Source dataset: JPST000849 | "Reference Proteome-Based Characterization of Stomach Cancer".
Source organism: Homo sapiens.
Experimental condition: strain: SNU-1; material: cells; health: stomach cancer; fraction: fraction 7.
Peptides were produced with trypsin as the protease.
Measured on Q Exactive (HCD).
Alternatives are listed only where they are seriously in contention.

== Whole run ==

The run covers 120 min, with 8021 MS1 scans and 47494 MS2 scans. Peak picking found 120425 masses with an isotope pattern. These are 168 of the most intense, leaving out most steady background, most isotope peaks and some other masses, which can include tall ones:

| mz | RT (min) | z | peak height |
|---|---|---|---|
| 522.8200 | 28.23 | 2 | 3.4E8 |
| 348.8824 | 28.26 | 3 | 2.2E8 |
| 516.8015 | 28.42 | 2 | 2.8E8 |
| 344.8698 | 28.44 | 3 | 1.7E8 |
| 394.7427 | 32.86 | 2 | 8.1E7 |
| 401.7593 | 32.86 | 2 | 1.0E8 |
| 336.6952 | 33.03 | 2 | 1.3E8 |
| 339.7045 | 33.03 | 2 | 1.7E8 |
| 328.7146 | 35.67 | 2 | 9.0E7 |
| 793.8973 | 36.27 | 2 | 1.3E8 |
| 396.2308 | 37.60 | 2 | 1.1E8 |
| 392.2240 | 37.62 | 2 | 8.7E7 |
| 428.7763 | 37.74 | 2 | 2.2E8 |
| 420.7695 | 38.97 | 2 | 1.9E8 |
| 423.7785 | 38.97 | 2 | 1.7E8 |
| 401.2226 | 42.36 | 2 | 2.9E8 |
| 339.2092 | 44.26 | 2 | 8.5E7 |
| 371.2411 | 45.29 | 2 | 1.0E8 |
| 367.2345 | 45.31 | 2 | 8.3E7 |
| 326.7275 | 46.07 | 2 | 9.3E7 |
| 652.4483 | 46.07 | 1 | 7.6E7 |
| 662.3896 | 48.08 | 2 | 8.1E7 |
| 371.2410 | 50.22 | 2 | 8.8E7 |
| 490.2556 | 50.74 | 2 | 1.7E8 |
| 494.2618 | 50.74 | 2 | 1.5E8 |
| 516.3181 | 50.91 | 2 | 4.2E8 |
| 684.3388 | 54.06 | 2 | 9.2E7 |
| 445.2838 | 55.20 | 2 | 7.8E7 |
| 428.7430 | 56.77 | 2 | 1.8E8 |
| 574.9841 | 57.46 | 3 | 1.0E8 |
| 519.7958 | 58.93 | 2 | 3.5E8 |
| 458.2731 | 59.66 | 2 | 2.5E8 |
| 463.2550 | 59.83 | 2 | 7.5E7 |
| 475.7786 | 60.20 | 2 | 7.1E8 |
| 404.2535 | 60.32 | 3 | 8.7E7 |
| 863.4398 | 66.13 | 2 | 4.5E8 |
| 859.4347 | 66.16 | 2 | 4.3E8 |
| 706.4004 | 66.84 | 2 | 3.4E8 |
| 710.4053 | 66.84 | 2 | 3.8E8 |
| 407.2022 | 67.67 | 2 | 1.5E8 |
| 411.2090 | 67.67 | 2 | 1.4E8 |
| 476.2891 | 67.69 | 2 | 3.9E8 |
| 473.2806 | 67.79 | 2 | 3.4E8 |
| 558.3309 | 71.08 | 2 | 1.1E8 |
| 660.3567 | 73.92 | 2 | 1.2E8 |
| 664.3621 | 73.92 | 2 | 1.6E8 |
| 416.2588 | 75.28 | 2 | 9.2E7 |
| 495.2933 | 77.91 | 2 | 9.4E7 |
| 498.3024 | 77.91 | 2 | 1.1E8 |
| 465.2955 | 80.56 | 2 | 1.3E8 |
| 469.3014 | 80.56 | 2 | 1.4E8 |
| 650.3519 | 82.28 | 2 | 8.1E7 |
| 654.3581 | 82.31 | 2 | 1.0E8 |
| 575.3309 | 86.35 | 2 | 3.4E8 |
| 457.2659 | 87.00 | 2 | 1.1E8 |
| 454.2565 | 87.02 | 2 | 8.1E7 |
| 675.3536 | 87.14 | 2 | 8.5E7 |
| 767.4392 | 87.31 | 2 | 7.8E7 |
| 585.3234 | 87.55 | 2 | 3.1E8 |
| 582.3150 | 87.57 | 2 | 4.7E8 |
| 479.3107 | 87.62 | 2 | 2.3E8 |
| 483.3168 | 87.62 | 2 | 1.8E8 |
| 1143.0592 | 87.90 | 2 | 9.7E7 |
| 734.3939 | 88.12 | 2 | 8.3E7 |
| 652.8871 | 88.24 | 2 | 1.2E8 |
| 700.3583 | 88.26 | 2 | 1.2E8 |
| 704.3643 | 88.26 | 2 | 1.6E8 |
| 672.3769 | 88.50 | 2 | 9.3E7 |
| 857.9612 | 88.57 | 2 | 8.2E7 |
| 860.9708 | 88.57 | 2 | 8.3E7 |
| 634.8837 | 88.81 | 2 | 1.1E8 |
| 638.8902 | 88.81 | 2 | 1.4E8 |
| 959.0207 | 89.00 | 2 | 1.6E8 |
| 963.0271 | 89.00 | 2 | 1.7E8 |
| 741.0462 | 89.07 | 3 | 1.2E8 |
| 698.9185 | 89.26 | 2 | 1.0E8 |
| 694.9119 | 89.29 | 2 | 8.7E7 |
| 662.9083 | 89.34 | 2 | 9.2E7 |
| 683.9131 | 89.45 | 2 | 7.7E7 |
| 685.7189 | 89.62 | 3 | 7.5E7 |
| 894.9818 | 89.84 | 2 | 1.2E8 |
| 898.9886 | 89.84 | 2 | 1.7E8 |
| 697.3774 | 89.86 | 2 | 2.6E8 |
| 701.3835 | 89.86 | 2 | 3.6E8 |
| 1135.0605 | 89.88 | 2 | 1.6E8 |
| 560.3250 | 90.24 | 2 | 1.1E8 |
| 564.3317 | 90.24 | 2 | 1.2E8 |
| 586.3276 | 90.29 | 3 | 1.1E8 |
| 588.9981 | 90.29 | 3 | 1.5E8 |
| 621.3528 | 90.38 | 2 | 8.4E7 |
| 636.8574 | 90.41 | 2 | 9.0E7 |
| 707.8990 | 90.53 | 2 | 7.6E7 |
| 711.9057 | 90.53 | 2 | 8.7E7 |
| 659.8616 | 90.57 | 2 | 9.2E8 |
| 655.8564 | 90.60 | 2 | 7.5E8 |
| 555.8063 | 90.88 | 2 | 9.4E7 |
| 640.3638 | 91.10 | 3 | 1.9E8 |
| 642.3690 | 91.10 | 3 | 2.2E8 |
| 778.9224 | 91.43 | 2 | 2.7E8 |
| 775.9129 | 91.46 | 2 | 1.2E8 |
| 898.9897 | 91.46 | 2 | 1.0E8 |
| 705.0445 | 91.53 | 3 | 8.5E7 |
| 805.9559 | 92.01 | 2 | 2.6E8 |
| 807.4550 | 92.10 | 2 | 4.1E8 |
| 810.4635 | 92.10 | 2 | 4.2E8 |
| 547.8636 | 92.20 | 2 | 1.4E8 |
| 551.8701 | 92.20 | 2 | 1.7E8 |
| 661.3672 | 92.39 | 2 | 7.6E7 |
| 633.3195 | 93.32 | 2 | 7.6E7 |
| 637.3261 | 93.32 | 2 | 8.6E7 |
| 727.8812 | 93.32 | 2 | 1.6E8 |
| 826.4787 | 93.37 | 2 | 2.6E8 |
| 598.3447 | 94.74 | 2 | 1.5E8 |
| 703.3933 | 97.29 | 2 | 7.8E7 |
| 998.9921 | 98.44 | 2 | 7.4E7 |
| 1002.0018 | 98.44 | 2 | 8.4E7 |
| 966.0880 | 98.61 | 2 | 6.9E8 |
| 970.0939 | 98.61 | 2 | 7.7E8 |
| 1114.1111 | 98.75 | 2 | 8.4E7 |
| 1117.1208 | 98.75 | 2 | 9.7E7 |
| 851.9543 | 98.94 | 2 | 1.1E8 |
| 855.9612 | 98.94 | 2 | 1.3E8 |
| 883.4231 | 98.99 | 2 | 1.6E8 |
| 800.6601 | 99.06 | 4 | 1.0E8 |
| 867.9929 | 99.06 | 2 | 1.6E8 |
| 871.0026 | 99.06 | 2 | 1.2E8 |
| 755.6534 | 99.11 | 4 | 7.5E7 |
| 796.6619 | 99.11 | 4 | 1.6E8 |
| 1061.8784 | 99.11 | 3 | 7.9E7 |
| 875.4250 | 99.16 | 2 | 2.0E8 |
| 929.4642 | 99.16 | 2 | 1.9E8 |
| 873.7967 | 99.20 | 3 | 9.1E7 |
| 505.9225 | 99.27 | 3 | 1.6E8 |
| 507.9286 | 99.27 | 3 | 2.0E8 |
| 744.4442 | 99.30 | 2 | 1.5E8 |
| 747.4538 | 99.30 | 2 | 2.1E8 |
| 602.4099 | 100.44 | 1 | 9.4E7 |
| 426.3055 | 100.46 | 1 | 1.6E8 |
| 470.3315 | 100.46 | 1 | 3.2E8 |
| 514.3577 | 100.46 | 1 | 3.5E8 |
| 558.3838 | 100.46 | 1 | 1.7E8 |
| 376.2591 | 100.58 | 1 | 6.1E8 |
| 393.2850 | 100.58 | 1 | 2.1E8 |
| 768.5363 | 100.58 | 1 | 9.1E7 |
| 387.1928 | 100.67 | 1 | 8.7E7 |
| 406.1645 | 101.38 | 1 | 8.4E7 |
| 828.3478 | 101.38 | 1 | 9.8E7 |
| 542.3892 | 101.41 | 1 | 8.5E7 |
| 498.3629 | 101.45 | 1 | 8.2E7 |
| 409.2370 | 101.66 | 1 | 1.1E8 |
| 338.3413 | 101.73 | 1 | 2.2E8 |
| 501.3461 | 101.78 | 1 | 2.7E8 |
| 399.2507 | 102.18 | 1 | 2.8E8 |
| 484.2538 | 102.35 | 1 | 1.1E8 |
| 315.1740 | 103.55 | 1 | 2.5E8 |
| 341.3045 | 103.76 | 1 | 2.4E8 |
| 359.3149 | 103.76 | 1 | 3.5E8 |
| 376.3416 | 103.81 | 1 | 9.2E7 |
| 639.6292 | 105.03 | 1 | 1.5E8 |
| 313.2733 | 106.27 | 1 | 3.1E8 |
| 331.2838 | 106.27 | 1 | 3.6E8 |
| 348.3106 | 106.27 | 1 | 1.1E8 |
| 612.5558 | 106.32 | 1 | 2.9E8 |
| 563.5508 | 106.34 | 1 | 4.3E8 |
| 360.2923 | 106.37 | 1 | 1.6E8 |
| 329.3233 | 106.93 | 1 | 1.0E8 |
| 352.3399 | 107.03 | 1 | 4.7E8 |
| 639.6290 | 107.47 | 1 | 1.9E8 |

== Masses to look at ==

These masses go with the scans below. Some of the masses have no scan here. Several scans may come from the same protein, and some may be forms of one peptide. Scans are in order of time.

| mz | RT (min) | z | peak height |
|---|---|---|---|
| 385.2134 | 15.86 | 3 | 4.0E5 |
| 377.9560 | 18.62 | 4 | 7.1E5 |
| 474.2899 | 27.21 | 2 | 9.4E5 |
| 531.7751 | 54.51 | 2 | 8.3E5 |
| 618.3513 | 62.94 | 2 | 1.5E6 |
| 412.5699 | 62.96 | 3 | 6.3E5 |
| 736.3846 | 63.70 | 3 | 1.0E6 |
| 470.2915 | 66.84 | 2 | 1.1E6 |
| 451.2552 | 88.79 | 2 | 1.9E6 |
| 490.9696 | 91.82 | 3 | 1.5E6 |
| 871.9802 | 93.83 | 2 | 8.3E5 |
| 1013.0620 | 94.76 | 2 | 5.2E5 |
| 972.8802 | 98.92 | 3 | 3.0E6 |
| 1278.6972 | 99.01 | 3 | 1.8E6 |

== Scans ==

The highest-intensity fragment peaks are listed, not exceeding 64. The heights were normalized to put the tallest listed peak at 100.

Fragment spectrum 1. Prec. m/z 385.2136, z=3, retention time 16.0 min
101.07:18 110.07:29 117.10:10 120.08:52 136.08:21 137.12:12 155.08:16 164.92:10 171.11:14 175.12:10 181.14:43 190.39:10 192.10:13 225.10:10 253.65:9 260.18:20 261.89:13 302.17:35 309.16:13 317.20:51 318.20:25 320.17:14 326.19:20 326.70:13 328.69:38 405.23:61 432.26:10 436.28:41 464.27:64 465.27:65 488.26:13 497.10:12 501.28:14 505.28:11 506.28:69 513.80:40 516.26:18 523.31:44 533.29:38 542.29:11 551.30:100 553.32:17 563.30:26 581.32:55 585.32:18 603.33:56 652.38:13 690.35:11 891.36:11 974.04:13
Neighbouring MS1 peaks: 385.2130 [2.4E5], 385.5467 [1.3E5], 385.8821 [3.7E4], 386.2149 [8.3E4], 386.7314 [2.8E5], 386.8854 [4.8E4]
Best candidate: R[Label:13C(6)]PGFSPTSHR[Label:13C(6)] (0.99)
From: General transcription factor 3C polypeptide 2 (GTF3C2, Q8WUA4)
Fragment assignments: {"551.30": "b5", "506.28": "y4", "464.27": "b4", "405.23": "y3", "603.33": "y5", "120.08": "imm. F", "317.20": "b3", "523.31": "a5", "181.14": "y1", "436.28": "a4", "533.29": "b5-18", "302.17": "y5^2+", "110.07": "imm. H", "318.20": "y2", "260.18": "b2", "585.32": "y5-18", "155.08": "int(PG)", "488.26": "y4-18", "225.10": "int(SH)", "253.65": "y4^2+"}

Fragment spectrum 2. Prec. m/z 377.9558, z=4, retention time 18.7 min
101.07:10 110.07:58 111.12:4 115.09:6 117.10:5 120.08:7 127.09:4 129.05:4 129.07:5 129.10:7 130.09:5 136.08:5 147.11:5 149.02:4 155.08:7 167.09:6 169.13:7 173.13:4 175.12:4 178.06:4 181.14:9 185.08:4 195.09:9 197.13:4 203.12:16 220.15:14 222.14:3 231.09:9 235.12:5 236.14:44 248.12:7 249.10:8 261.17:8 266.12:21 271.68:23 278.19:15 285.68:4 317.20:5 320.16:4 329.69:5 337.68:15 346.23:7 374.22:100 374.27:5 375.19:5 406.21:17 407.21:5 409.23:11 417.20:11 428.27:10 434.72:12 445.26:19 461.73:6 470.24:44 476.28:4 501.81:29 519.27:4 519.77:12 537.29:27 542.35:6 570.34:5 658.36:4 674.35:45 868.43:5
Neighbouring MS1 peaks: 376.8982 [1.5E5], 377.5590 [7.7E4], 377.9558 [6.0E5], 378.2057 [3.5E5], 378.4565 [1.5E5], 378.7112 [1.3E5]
Best candidate: GR[Label:13C(6)]PGPVAGHHQMPR[Label:13C(6)] (0.99)
From: Protein transport protein Sec31A (SEC31A, O94979)
Fragment assignments: {"374.22": "b4", "110.07": "imm. H", "674.35": "y5", "236.14": "b5^2+", "470.24": "y8^2+", "537.29": "y4", "266.12": "int(HQ)", "406.21": "y6^2+", "203.12": "b2-17", "278.19": "y2", "337.68": "y5^2+", "220.15": "b2", "519.77": "y9^2+", "434.72": "y7^2+", "409.23": "y3", "101.07": "imm. Q", "195.09": "int(GH)", "181.14": "y1", "261.17": "y2-17", "169.13": "int(PV-28)", "155.08": "int(PG)", "346.23": "a4", "167.09": "int(GH-28)", "461.73": "y8-17^2+", "542.35": "a6", "868.43": "y7", "129.07": "int(AG)", "570.34": "b6", "317.20": "b3", "127.09": "int(PG-28)", "285.68": "b6^2+", "197.13": "int(PV)"}

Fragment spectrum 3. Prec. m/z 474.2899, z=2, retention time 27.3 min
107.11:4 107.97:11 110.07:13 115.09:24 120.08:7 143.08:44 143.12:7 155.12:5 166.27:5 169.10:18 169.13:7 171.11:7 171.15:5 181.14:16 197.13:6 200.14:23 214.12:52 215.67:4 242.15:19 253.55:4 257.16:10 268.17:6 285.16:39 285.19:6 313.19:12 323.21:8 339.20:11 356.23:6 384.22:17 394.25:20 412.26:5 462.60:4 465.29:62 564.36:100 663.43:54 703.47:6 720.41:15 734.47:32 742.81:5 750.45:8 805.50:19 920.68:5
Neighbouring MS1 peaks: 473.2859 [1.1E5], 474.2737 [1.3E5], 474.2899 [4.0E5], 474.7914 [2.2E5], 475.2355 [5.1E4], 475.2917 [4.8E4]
Best candidate: AAAAVVAAAAR[Label:13C(6)] (0.99)
From: Pseudouridylate synthase TRUB1 (TRUB1, Q8WWH5)
Fragment assignments: {"564.36": "y6", "465.29": "y5", "663.43": "y7", "214.12": "b3", "143.08": "b2", "285.16": "b4", "734.47": "y8", "115.09": "a2", "394.25": "y4", "242.15": "int(AAV)", "805.50": "y9", "384.22": "b5", "181.14": "y1", "313.19": "int(AAAV)", "257.16": "a4", "323.21": "y3", "143.12": "int(AV-28)", "171.11": "int(AV)", "356.23": "a5"}

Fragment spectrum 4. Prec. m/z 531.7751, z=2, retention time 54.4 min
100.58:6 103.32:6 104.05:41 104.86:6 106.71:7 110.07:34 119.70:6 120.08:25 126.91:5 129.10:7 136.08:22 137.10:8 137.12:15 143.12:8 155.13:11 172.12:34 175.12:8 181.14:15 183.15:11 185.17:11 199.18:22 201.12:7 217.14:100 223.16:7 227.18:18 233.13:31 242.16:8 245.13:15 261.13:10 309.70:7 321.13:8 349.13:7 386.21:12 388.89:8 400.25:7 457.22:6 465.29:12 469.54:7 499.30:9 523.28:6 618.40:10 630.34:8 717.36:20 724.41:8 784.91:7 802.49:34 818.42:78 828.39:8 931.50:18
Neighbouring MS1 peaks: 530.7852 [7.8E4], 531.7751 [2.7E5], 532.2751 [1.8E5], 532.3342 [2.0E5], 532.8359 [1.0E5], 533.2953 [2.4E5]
Best candidate: MLTSMLSGSK[Label:13C(6)15N(2)] (0.99)
From: Pseudouridylate synthase TRUB1 (TRUB1, Q8WWH5)
Fragment assignments: {"217.14": "a2", "818.42": "y8", "104.05": "imm. M", "931.50": "y9", "137.12": "y1-18", "245.13": "b2", "386.21": "y4", "155.13": "y1", "499.30": "y5", "630.34": "y6", "242.16": "y2", "201.12": "int(LS)"}

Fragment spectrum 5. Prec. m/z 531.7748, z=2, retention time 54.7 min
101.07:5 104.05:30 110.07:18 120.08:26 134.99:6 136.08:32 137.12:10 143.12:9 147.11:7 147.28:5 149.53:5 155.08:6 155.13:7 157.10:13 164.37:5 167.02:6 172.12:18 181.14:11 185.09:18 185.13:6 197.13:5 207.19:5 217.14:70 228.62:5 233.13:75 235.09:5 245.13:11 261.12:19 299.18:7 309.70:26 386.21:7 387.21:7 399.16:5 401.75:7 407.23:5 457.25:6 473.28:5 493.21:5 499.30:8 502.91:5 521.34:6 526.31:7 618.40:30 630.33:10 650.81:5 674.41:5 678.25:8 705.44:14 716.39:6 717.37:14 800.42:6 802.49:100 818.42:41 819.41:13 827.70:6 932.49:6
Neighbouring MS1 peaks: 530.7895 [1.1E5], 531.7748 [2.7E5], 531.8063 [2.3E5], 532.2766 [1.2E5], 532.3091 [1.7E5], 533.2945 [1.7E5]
Same precursor as scan 4 and at about the same time. The peaks in common include scan 4's b2, y1, y4, y5, y6 and y8.
Best candidate: MLTSMLSGSK[Label:13C(6)15N(2)] (0.99)
From: Pseudouridylate synthase TRUB1 (TRUB1, Q8WWH5)
Fragment assignments: {"217.14": "a2", "818.42": "y8", "104.05": "imm. M", "717.37": "y7", "245.13": "b2", "137.12": "y1-18", "630.33": "y6", "499.30": "y5", "386.21": "y4", "155.13": "y1", "299.18": "y3", "457.25": "y9-18^2+"}

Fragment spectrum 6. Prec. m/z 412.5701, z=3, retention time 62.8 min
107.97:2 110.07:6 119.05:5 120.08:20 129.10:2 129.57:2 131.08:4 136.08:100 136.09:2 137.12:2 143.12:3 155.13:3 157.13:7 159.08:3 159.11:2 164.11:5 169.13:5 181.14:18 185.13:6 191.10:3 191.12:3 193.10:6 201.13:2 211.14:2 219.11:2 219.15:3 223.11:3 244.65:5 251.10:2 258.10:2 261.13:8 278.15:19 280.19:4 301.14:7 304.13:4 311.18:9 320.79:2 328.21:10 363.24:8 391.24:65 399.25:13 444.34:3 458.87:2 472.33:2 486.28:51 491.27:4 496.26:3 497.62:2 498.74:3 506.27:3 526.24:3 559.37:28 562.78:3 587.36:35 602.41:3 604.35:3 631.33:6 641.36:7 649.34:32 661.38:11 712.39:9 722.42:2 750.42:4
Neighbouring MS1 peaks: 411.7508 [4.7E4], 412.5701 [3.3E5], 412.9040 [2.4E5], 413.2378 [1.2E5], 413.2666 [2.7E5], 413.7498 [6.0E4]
Best candidate: DR[Label:13C(6)]IPVYSAFR[Label:13C(6)] (0.99)
From: Endonuclease domain-containing 1 protein (ENDOD1, O94919)
Fragment assignments: {"136.08": "imm. Y", "391.24": "b3", "486.28": "y4", "587.36": "b5", "649.34": "y5", "559.37": "a5", "120.08": "imm. F", "278.15": "b2", "181.14": "y1", "399.25": "y3", "328.21": "y2", "311.18": "y2-17", "363.24": "a3", "261.13": "b2-17", "631.33": "y5-18", "244.65": "b4^2+", "164.11": "y1-17", "131.08": "int(SA-28)", "750.42": "b6", "191.12": "int(AF-28)", "223.11": "int(YS-28)", "159.08": "int(SA)", "219.11": "int(AF)", "211.14": "int(IP)", "472.33": "int(R[Label:13C(6)]IPV)", "251.10": "int(YS)"}

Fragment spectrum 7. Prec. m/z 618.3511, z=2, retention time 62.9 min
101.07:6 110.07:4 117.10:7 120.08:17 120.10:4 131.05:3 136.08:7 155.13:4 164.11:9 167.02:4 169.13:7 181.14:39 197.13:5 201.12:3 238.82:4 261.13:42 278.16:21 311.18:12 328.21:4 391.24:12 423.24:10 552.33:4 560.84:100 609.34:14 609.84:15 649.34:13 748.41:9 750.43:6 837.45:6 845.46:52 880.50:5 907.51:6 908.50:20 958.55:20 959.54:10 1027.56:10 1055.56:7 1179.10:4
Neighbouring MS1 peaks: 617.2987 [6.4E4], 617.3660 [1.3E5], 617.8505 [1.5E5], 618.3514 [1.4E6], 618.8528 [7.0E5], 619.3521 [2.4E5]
Same neutral mass as scan 6, at another charge and at about the same time. The peaks in common include scan 6's b2, b3, b6, y1, y2 and y5.
Best candidate: DR[Label:13C(6)]IPVYSAFR[Label:13C(6)] (0.99)
From: Endonuclease domain-containing 1 protein (ENDOD1, O94919)
Fragment assignments: {"560.84": "y9^2+", "845.46": "y7", "261.13": "b2-17", "181.14": "y1", "278.16": "b2", "958.55": "y8", "908.50": "b8", "120.08": "imm. F", "609.84": "p-17^2+", "609.34": "p-18^2+", "649.34": "y5", "311.18": "y2-17", "391.24": "b3", "423.24": "y7^2+", "164.11": "y1-17", "748.41": "y6", "169.13": "int(PV-28)", "136.08": "imm. Y", "1055.56": "b9", "750.43": "b6", "837.45": "b7", "197.13": "int(PV)", "880.50": "a8", "552.33": "y9-17^2+", "328.21": "y2"}

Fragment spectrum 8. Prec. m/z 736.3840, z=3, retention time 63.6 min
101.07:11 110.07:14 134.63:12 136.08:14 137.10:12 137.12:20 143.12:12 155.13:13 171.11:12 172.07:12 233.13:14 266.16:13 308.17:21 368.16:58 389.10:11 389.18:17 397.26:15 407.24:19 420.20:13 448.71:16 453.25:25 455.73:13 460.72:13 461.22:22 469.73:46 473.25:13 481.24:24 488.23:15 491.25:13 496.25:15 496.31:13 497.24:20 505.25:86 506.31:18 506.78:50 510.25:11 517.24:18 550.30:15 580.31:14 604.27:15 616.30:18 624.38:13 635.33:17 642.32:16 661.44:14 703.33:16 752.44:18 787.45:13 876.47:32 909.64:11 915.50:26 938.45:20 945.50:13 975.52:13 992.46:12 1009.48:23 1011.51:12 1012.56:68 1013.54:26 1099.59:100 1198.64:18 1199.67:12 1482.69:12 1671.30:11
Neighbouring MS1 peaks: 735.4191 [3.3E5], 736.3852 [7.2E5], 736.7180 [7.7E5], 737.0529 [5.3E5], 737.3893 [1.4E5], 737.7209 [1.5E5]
Best candidate: LGHVVM[Oxidation]GNNAVSPYQQVIEK[Label:13C(6)15N(2)] (0.99)
From: Eukaryotic translation initiation factor 3 subunit E (EIF3E, P60228)
Fragment assignments: {"1099.59": "y9", "505.25": "b10^2+", "1012.56": "y8", "506.78": "y8^2+", "469.73": "b9^2+", "915.50": "y7", "1009.48": "b10", "461.22": "b9-17^2+", "308.17": "b3", "137.12": "y1-18", "938.45": "b9", "407.24": "b4", "517.24": "int(PYQQ)", "1198.64": "y10", "752.44": "y6", "506.31": "b5", "635.33": "b6-18", "389.18": "int(PYQ)", "550.30": "y9^2+", "496.25": "b10-18^2+", "397.26": "y3", "110.07": "imm. H", "136.08": "imm. Y", "266.16": "y2-18", "155.13": "y1", "460.72": "b9-18^2+", "624.38": "y5", "945.50": "b10-64", "496.31": "y4", "172.07": "int(GN)", "171.11": "b2", "143.12": "a2", "992.46": "b10-17", "101.07": "imm. Q"}

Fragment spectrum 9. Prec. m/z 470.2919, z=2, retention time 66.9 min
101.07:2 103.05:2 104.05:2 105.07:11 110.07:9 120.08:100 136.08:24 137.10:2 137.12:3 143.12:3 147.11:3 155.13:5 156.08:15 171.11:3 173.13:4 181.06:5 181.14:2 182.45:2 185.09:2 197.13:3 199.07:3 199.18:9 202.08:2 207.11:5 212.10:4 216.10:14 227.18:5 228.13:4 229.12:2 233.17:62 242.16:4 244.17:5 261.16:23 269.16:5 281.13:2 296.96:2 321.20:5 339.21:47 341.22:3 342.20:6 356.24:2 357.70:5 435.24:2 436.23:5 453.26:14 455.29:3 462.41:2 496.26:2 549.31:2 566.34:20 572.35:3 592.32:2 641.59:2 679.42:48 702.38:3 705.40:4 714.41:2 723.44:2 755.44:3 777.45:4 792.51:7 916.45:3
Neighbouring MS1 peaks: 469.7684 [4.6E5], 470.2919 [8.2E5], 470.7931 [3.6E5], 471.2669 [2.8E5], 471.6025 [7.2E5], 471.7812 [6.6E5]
Best candidate: FLILNPSK[Label:13C(6)15N(2)] (0.99)
From: Serine/threonine-protein kinase MARK2 (MARK2, Q7KZI7)
Fragment assignments: {"120.08": "imm. F", "233.17": "a2", "679.42": "y6", "339.21": "y3", "261.16": "b2", "566.34": "y5", "453.26": "y4", "199.18": "int(LI-28)", "792.51": "y7", "321.20": "y3-18", "436.23": "y4-17", "155.13": "y1", "227.18": "int(LI)", "228.13": "int(LN)", "242.16": "y2", "212.10": "int(NP)", "341.22": "int(ILN)", "137.12": "y1-18", "185.09": "int(PS)", "435.24": "y4-18", "549.31": "y5-17", "356.24": "b3-18"}

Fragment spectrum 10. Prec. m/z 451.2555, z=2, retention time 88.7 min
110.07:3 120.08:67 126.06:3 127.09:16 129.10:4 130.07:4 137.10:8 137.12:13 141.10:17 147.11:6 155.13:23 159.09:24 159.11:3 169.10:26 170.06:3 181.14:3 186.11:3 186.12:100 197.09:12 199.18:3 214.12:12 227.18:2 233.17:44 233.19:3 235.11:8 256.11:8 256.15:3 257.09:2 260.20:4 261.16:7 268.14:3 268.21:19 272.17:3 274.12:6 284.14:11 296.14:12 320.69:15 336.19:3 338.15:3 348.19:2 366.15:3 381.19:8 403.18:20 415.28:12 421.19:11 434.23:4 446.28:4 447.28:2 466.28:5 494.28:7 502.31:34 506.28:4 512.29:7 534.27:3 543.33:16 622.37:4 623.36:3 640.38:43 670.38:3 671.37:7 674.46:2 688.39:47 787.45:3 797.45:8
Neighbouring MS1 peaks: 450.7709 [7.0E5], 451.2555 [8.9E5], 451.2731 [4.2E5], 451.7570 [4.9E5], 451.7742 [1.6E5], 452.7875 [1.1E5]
Best candidate: NVWSFLK[Label:13C(6)15N(2)] (0.99)
From: Protein transport protein Sec31A (SEC31A, O94979)
Fragment assignments: {"186.12": "a2", "120.08": "imm. F", "688.39": "y5", "233.17": "int(FL-28)", "502.31": "y4", "159.09": "imm. W", "155.13": "y1", "403.18": "int(WSF-18)", "268.21": "y2", "137.12": "y1-18", "214.12": "b2", "415.28": "y3", "197.09": "b2-17", "421.19": "int(WSF)", "256.11": "int(WS-18)", "235.11": "int(SF)", "261.16": "int(FL)", "671.37": "y5-17", "274.12": "int(WS)", "336.19": "y5-17^2+", "670.38": "y5-18", "534.27": "int(WSFL)", "348.19": "int(SFL)"}

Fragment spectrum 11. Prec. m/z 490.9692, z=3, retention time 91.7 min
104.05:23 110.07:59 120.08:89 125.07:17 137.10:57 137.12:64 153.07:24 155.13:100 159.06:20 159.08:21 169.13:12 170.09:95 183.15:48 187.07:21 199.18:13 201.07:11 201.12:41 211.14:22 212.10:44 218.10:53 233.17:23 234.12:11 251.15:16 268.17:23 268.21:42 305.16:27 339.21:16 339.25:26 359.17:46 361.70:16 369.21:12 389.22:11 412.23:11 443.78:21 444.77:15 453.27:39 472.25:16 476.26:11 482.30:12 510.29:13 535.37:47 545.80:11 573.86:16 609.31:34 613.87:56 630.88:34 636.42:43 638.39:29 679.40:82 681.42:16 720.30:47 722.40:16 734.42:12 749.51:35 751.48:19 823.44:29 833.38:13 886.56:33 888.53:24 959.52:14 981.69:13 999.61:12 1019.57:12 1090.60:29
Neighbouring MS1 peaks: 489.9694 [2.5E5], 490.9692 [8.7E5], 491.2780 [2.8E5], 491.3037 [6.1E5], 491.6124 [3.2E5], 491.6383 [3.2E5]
Best candidate: IPNFLHLTPVAIK[Label:13C(6)15N(2)] (0.99)
From: Small ribosomal subunit protein mS35 (MRPS35, P82673)
Fragment assignments: {"155.13": "y1", "120.08": "imm. F", "679.40": "y12^2+", "137.12": "y1-18", "110.07": "imm. H", "183.15": "a2", "535.37": "y5", "359.17": "int(PNF)", "636.42": "y6", "268.21": "y2", "453.27": "y12^3+", "749.51": "y7", "630.88": "y11^2+", "886.56": "y8", "339.25": "y3", "268.17": "int(PVA)", "211.14": "b2", "443.78": "y8^2+", "472.25": "b4", "722.40": "b6", "361.70": "b6^2+", "573.86": "y10^2+", "369.21": "int(TPVA)"}

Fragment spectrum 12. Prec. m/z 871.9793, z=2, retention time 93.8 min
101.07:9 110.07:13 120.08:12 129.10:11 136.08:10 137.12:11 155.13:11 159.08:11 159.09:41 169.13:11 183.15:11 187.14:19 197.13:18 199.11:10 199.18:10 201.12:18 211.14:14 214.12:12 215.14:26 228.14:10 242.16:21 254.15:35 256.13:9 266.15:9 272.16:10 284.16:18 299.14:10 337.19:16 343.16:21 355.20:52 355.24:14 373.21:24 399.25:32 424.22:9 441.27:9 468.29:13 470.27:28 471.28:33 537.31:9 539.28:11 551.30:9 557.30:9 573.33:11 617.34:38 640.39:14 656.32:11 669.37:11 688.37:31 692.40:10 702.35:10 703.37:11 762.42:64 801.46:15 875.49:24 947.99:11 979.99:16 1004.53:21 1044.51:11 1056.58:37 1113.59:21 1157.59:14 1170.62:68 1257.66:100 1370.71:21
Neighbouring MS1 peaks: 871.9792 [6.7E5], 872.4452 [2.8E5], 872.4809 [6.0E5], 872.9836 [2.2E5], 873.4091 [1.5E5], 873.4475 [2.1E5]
Best candidate: ASLTLSGGPSALAFDLSK[Label:13C(6)15N(2)] (0.99)
From: Protein PAXX (PAXX, Q9BUH6)
Fragment assignments: {"1257.66": "y13", "1170.62": "y12", "355.20": "b4-18", "617.34": "y5", "1056.58": "y10", "254.15": "b3-18", "688.37": "y6", "470.27": "y4", "215.14": "int(LT)", "373.21": "b4", "1113.59": "y11", "1370.71": "y14", "242.16": "y2", "187.14": "int(LT-28)", "201.12": "int(SL)", "197.13": "int(LT-18)", "801.46": "y7", "355.24": "y3", "468.29": "b5-18", "120.08": "imm. F", "137.12": "y1-18", "155.13": "y1", "573.33": "b6", "159.08": "b2", "669.37": "b8-18", "299.14": "int(SGGP)", "272.16": "b3", "557.30": "y11^2+", "256.13": "int(PSA)"}

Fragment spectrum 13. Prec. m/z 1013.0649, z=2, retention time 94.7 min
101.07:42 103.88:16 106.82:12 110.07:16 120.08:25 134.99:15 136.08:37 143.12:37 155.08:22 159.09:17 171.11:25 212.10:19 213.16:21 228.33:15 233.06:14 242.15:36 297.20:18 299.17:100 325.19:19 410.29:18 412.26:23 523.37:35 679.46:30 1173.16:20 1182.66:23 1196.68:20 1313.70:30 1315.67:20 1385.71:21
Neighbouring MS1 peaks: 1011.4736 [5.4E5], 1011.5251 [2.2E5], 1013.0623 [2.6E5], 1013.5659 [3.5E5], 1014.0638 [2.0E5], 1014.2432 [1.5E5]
Best candidate: AVQLTQAMDTSTVGVLLAAK[Label:13C(6)15N(2)] (0.90)
From: Protein transport protein Sec31A (SEC31A, O94979)
Fragment assignments: {"299.17": "b3", "101.07": "imm. Q", "143.12": "a2", "242.15": "int(QL)", "523.37": "y5", "1313.70": "y13", "679.46": "y7", "171.11": "b2", "412.26": "b4", "1182.66": "y12", "213.16": "int(VL)", "297.20": "y3", "410.29": "y4"}

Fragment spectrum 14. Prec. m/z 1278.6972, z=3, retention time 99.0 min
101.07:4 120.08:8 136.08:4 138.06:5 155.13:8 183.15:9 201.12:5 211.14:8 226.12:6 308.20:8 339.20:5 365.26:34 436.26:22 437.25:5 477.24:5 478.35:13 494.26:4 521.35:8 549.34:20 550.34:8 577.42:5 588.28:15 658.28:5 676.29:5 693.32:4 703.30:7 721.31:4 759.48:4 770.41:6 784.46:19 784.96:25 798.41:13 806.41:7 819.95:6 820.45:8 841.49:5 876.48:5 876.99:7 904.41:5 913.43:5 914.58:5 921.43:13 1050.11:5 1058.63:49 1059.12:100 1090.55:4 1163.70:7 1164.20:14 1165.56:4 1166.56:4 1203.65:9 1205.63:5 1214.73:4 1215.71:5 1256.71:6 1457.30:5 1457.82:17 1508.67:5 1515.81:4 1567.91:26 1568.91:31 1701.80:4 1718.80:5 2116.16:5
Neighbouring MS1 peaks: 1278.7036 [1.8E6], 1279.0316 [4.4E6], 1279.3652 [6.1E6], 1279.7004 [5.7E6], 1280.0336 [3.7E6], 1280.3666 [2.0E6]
Best candidate: LSSSFGNLDPFGTGQPLPPLQIPQQTAQHSIVLPLK[Label:13C(6)15N(2)] (0.90)
From: Protein transport protein Sec31A (SEC31A, O94979)
Fragment assignments: {"1059.12": "y19^2+ iso1", "1058.63": "y19^2+", "365.26": "y3", "1568.91": "y14 iso1", "1567.91": "y14", "784.96": "y14^2+ iso1", "436.26": "int(QPLP)", "549.34": "int(PPLQI)", "784.46": "y14^2+", "588.28": "int(PFGTGQ)", "1164.20": "y21^2+ iso1", "921.43": "b9", "478.35": "y4", "155.13": "y1", "120.08": "imm. F", "308.20": "int(PLP)", "806.41": "b8", "1163.70": "y21^2+", "201.12": "b2", "914.58": "y8", "577.42": "y5", "339.20": "int(QPL)", "1050.11": "y19-17^2+", "904.41": "b9-17", "676.29": "b7-17", "437.25": "int(HSIV)", "1166.56": "b11 iso1", "693.32": "b7", "101.07": "imm. Q", "1165.56": "b11", "1214.73": "y11", "1701.80": "b17-17"}

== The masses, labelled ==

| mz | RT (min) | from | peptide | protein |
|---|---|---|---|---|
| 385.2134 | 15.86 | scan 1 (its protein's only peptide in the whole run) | R[Label:13C(6)]PGFSPTSHR[Label:13C(6)] | GTF3C2 (rests on one peptide) |
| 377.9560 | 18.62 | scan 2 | GR[Label:13C(6)]PGPVAGHHQMPR[Label:13C(6)] | SEC31A |
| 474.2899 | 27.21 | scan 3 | AAAAVVAAAAR[Label:13C(6)] | TRUB1 |
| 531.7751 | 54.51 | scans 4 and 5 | MLTSMLSGSK[Label:13C(6)15N(2)] | TRUB1 |
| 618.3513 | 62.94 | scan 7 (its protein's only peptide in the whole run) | DR[Label:13C(6)]IPVYSAFR[Label:13C(6)] | ENDOD1 (rests on one peptide) |
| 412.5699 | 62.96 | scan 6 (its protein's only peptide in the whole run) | DR[Label:13C(6)]IPVYSAFR[Label:13C(6)] | ENDOD1 (rests on one peptide) |
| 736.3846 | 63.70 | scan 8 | LGHVVM[Oxidation]GNNAVSPYQQVIEK[Label:13C(6)15N(2)] | EIF3E |
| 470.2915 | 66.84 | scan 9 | FLILNPSK[Label:13C(6)15N(2)] | MARK2 |
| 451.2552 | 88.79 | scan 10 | NVWSFLK[Label:13C(6)15N(2)] | SEC31A |
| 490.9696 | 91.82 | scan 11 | IPNFLHLTPVAIK[Label:13C(6)15N(2)] | MRPS35 |
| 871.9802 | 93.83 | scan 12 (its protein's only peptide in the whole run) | ASLTLSGGPSALAFDLSK[Label:13C(6)15N(2)] | PAXX (rests on one peptide) |
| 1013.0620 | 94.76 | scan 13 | AVQLTQAMDTSTVGVLLAAK[Label:13C(6)15N(2)] | SEC31A |
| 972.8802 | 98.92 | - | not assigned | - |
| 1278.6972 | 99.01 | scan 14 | LSSSFGNLDPFGTGQPLPPLQIPQQTAQHSIVLPLK[Label:13C(6)15N(2)] | SEC31A |

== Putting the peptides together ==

- Scans 2, 10, 13 and 14: 4 peptides of Protein transport protein Sec31A (SEC31A, O94979). These scans cover residues 349-384, 472-478, 730-749 and 812-825 of its 1220 residues.
- Scans 3, 4 and 5: 2 peptides of Pseudouridylate synthase TRUB1 (TRUB1, Q8WWH5). These scans cover residues 39-49 and 138-147 of its 349 residues.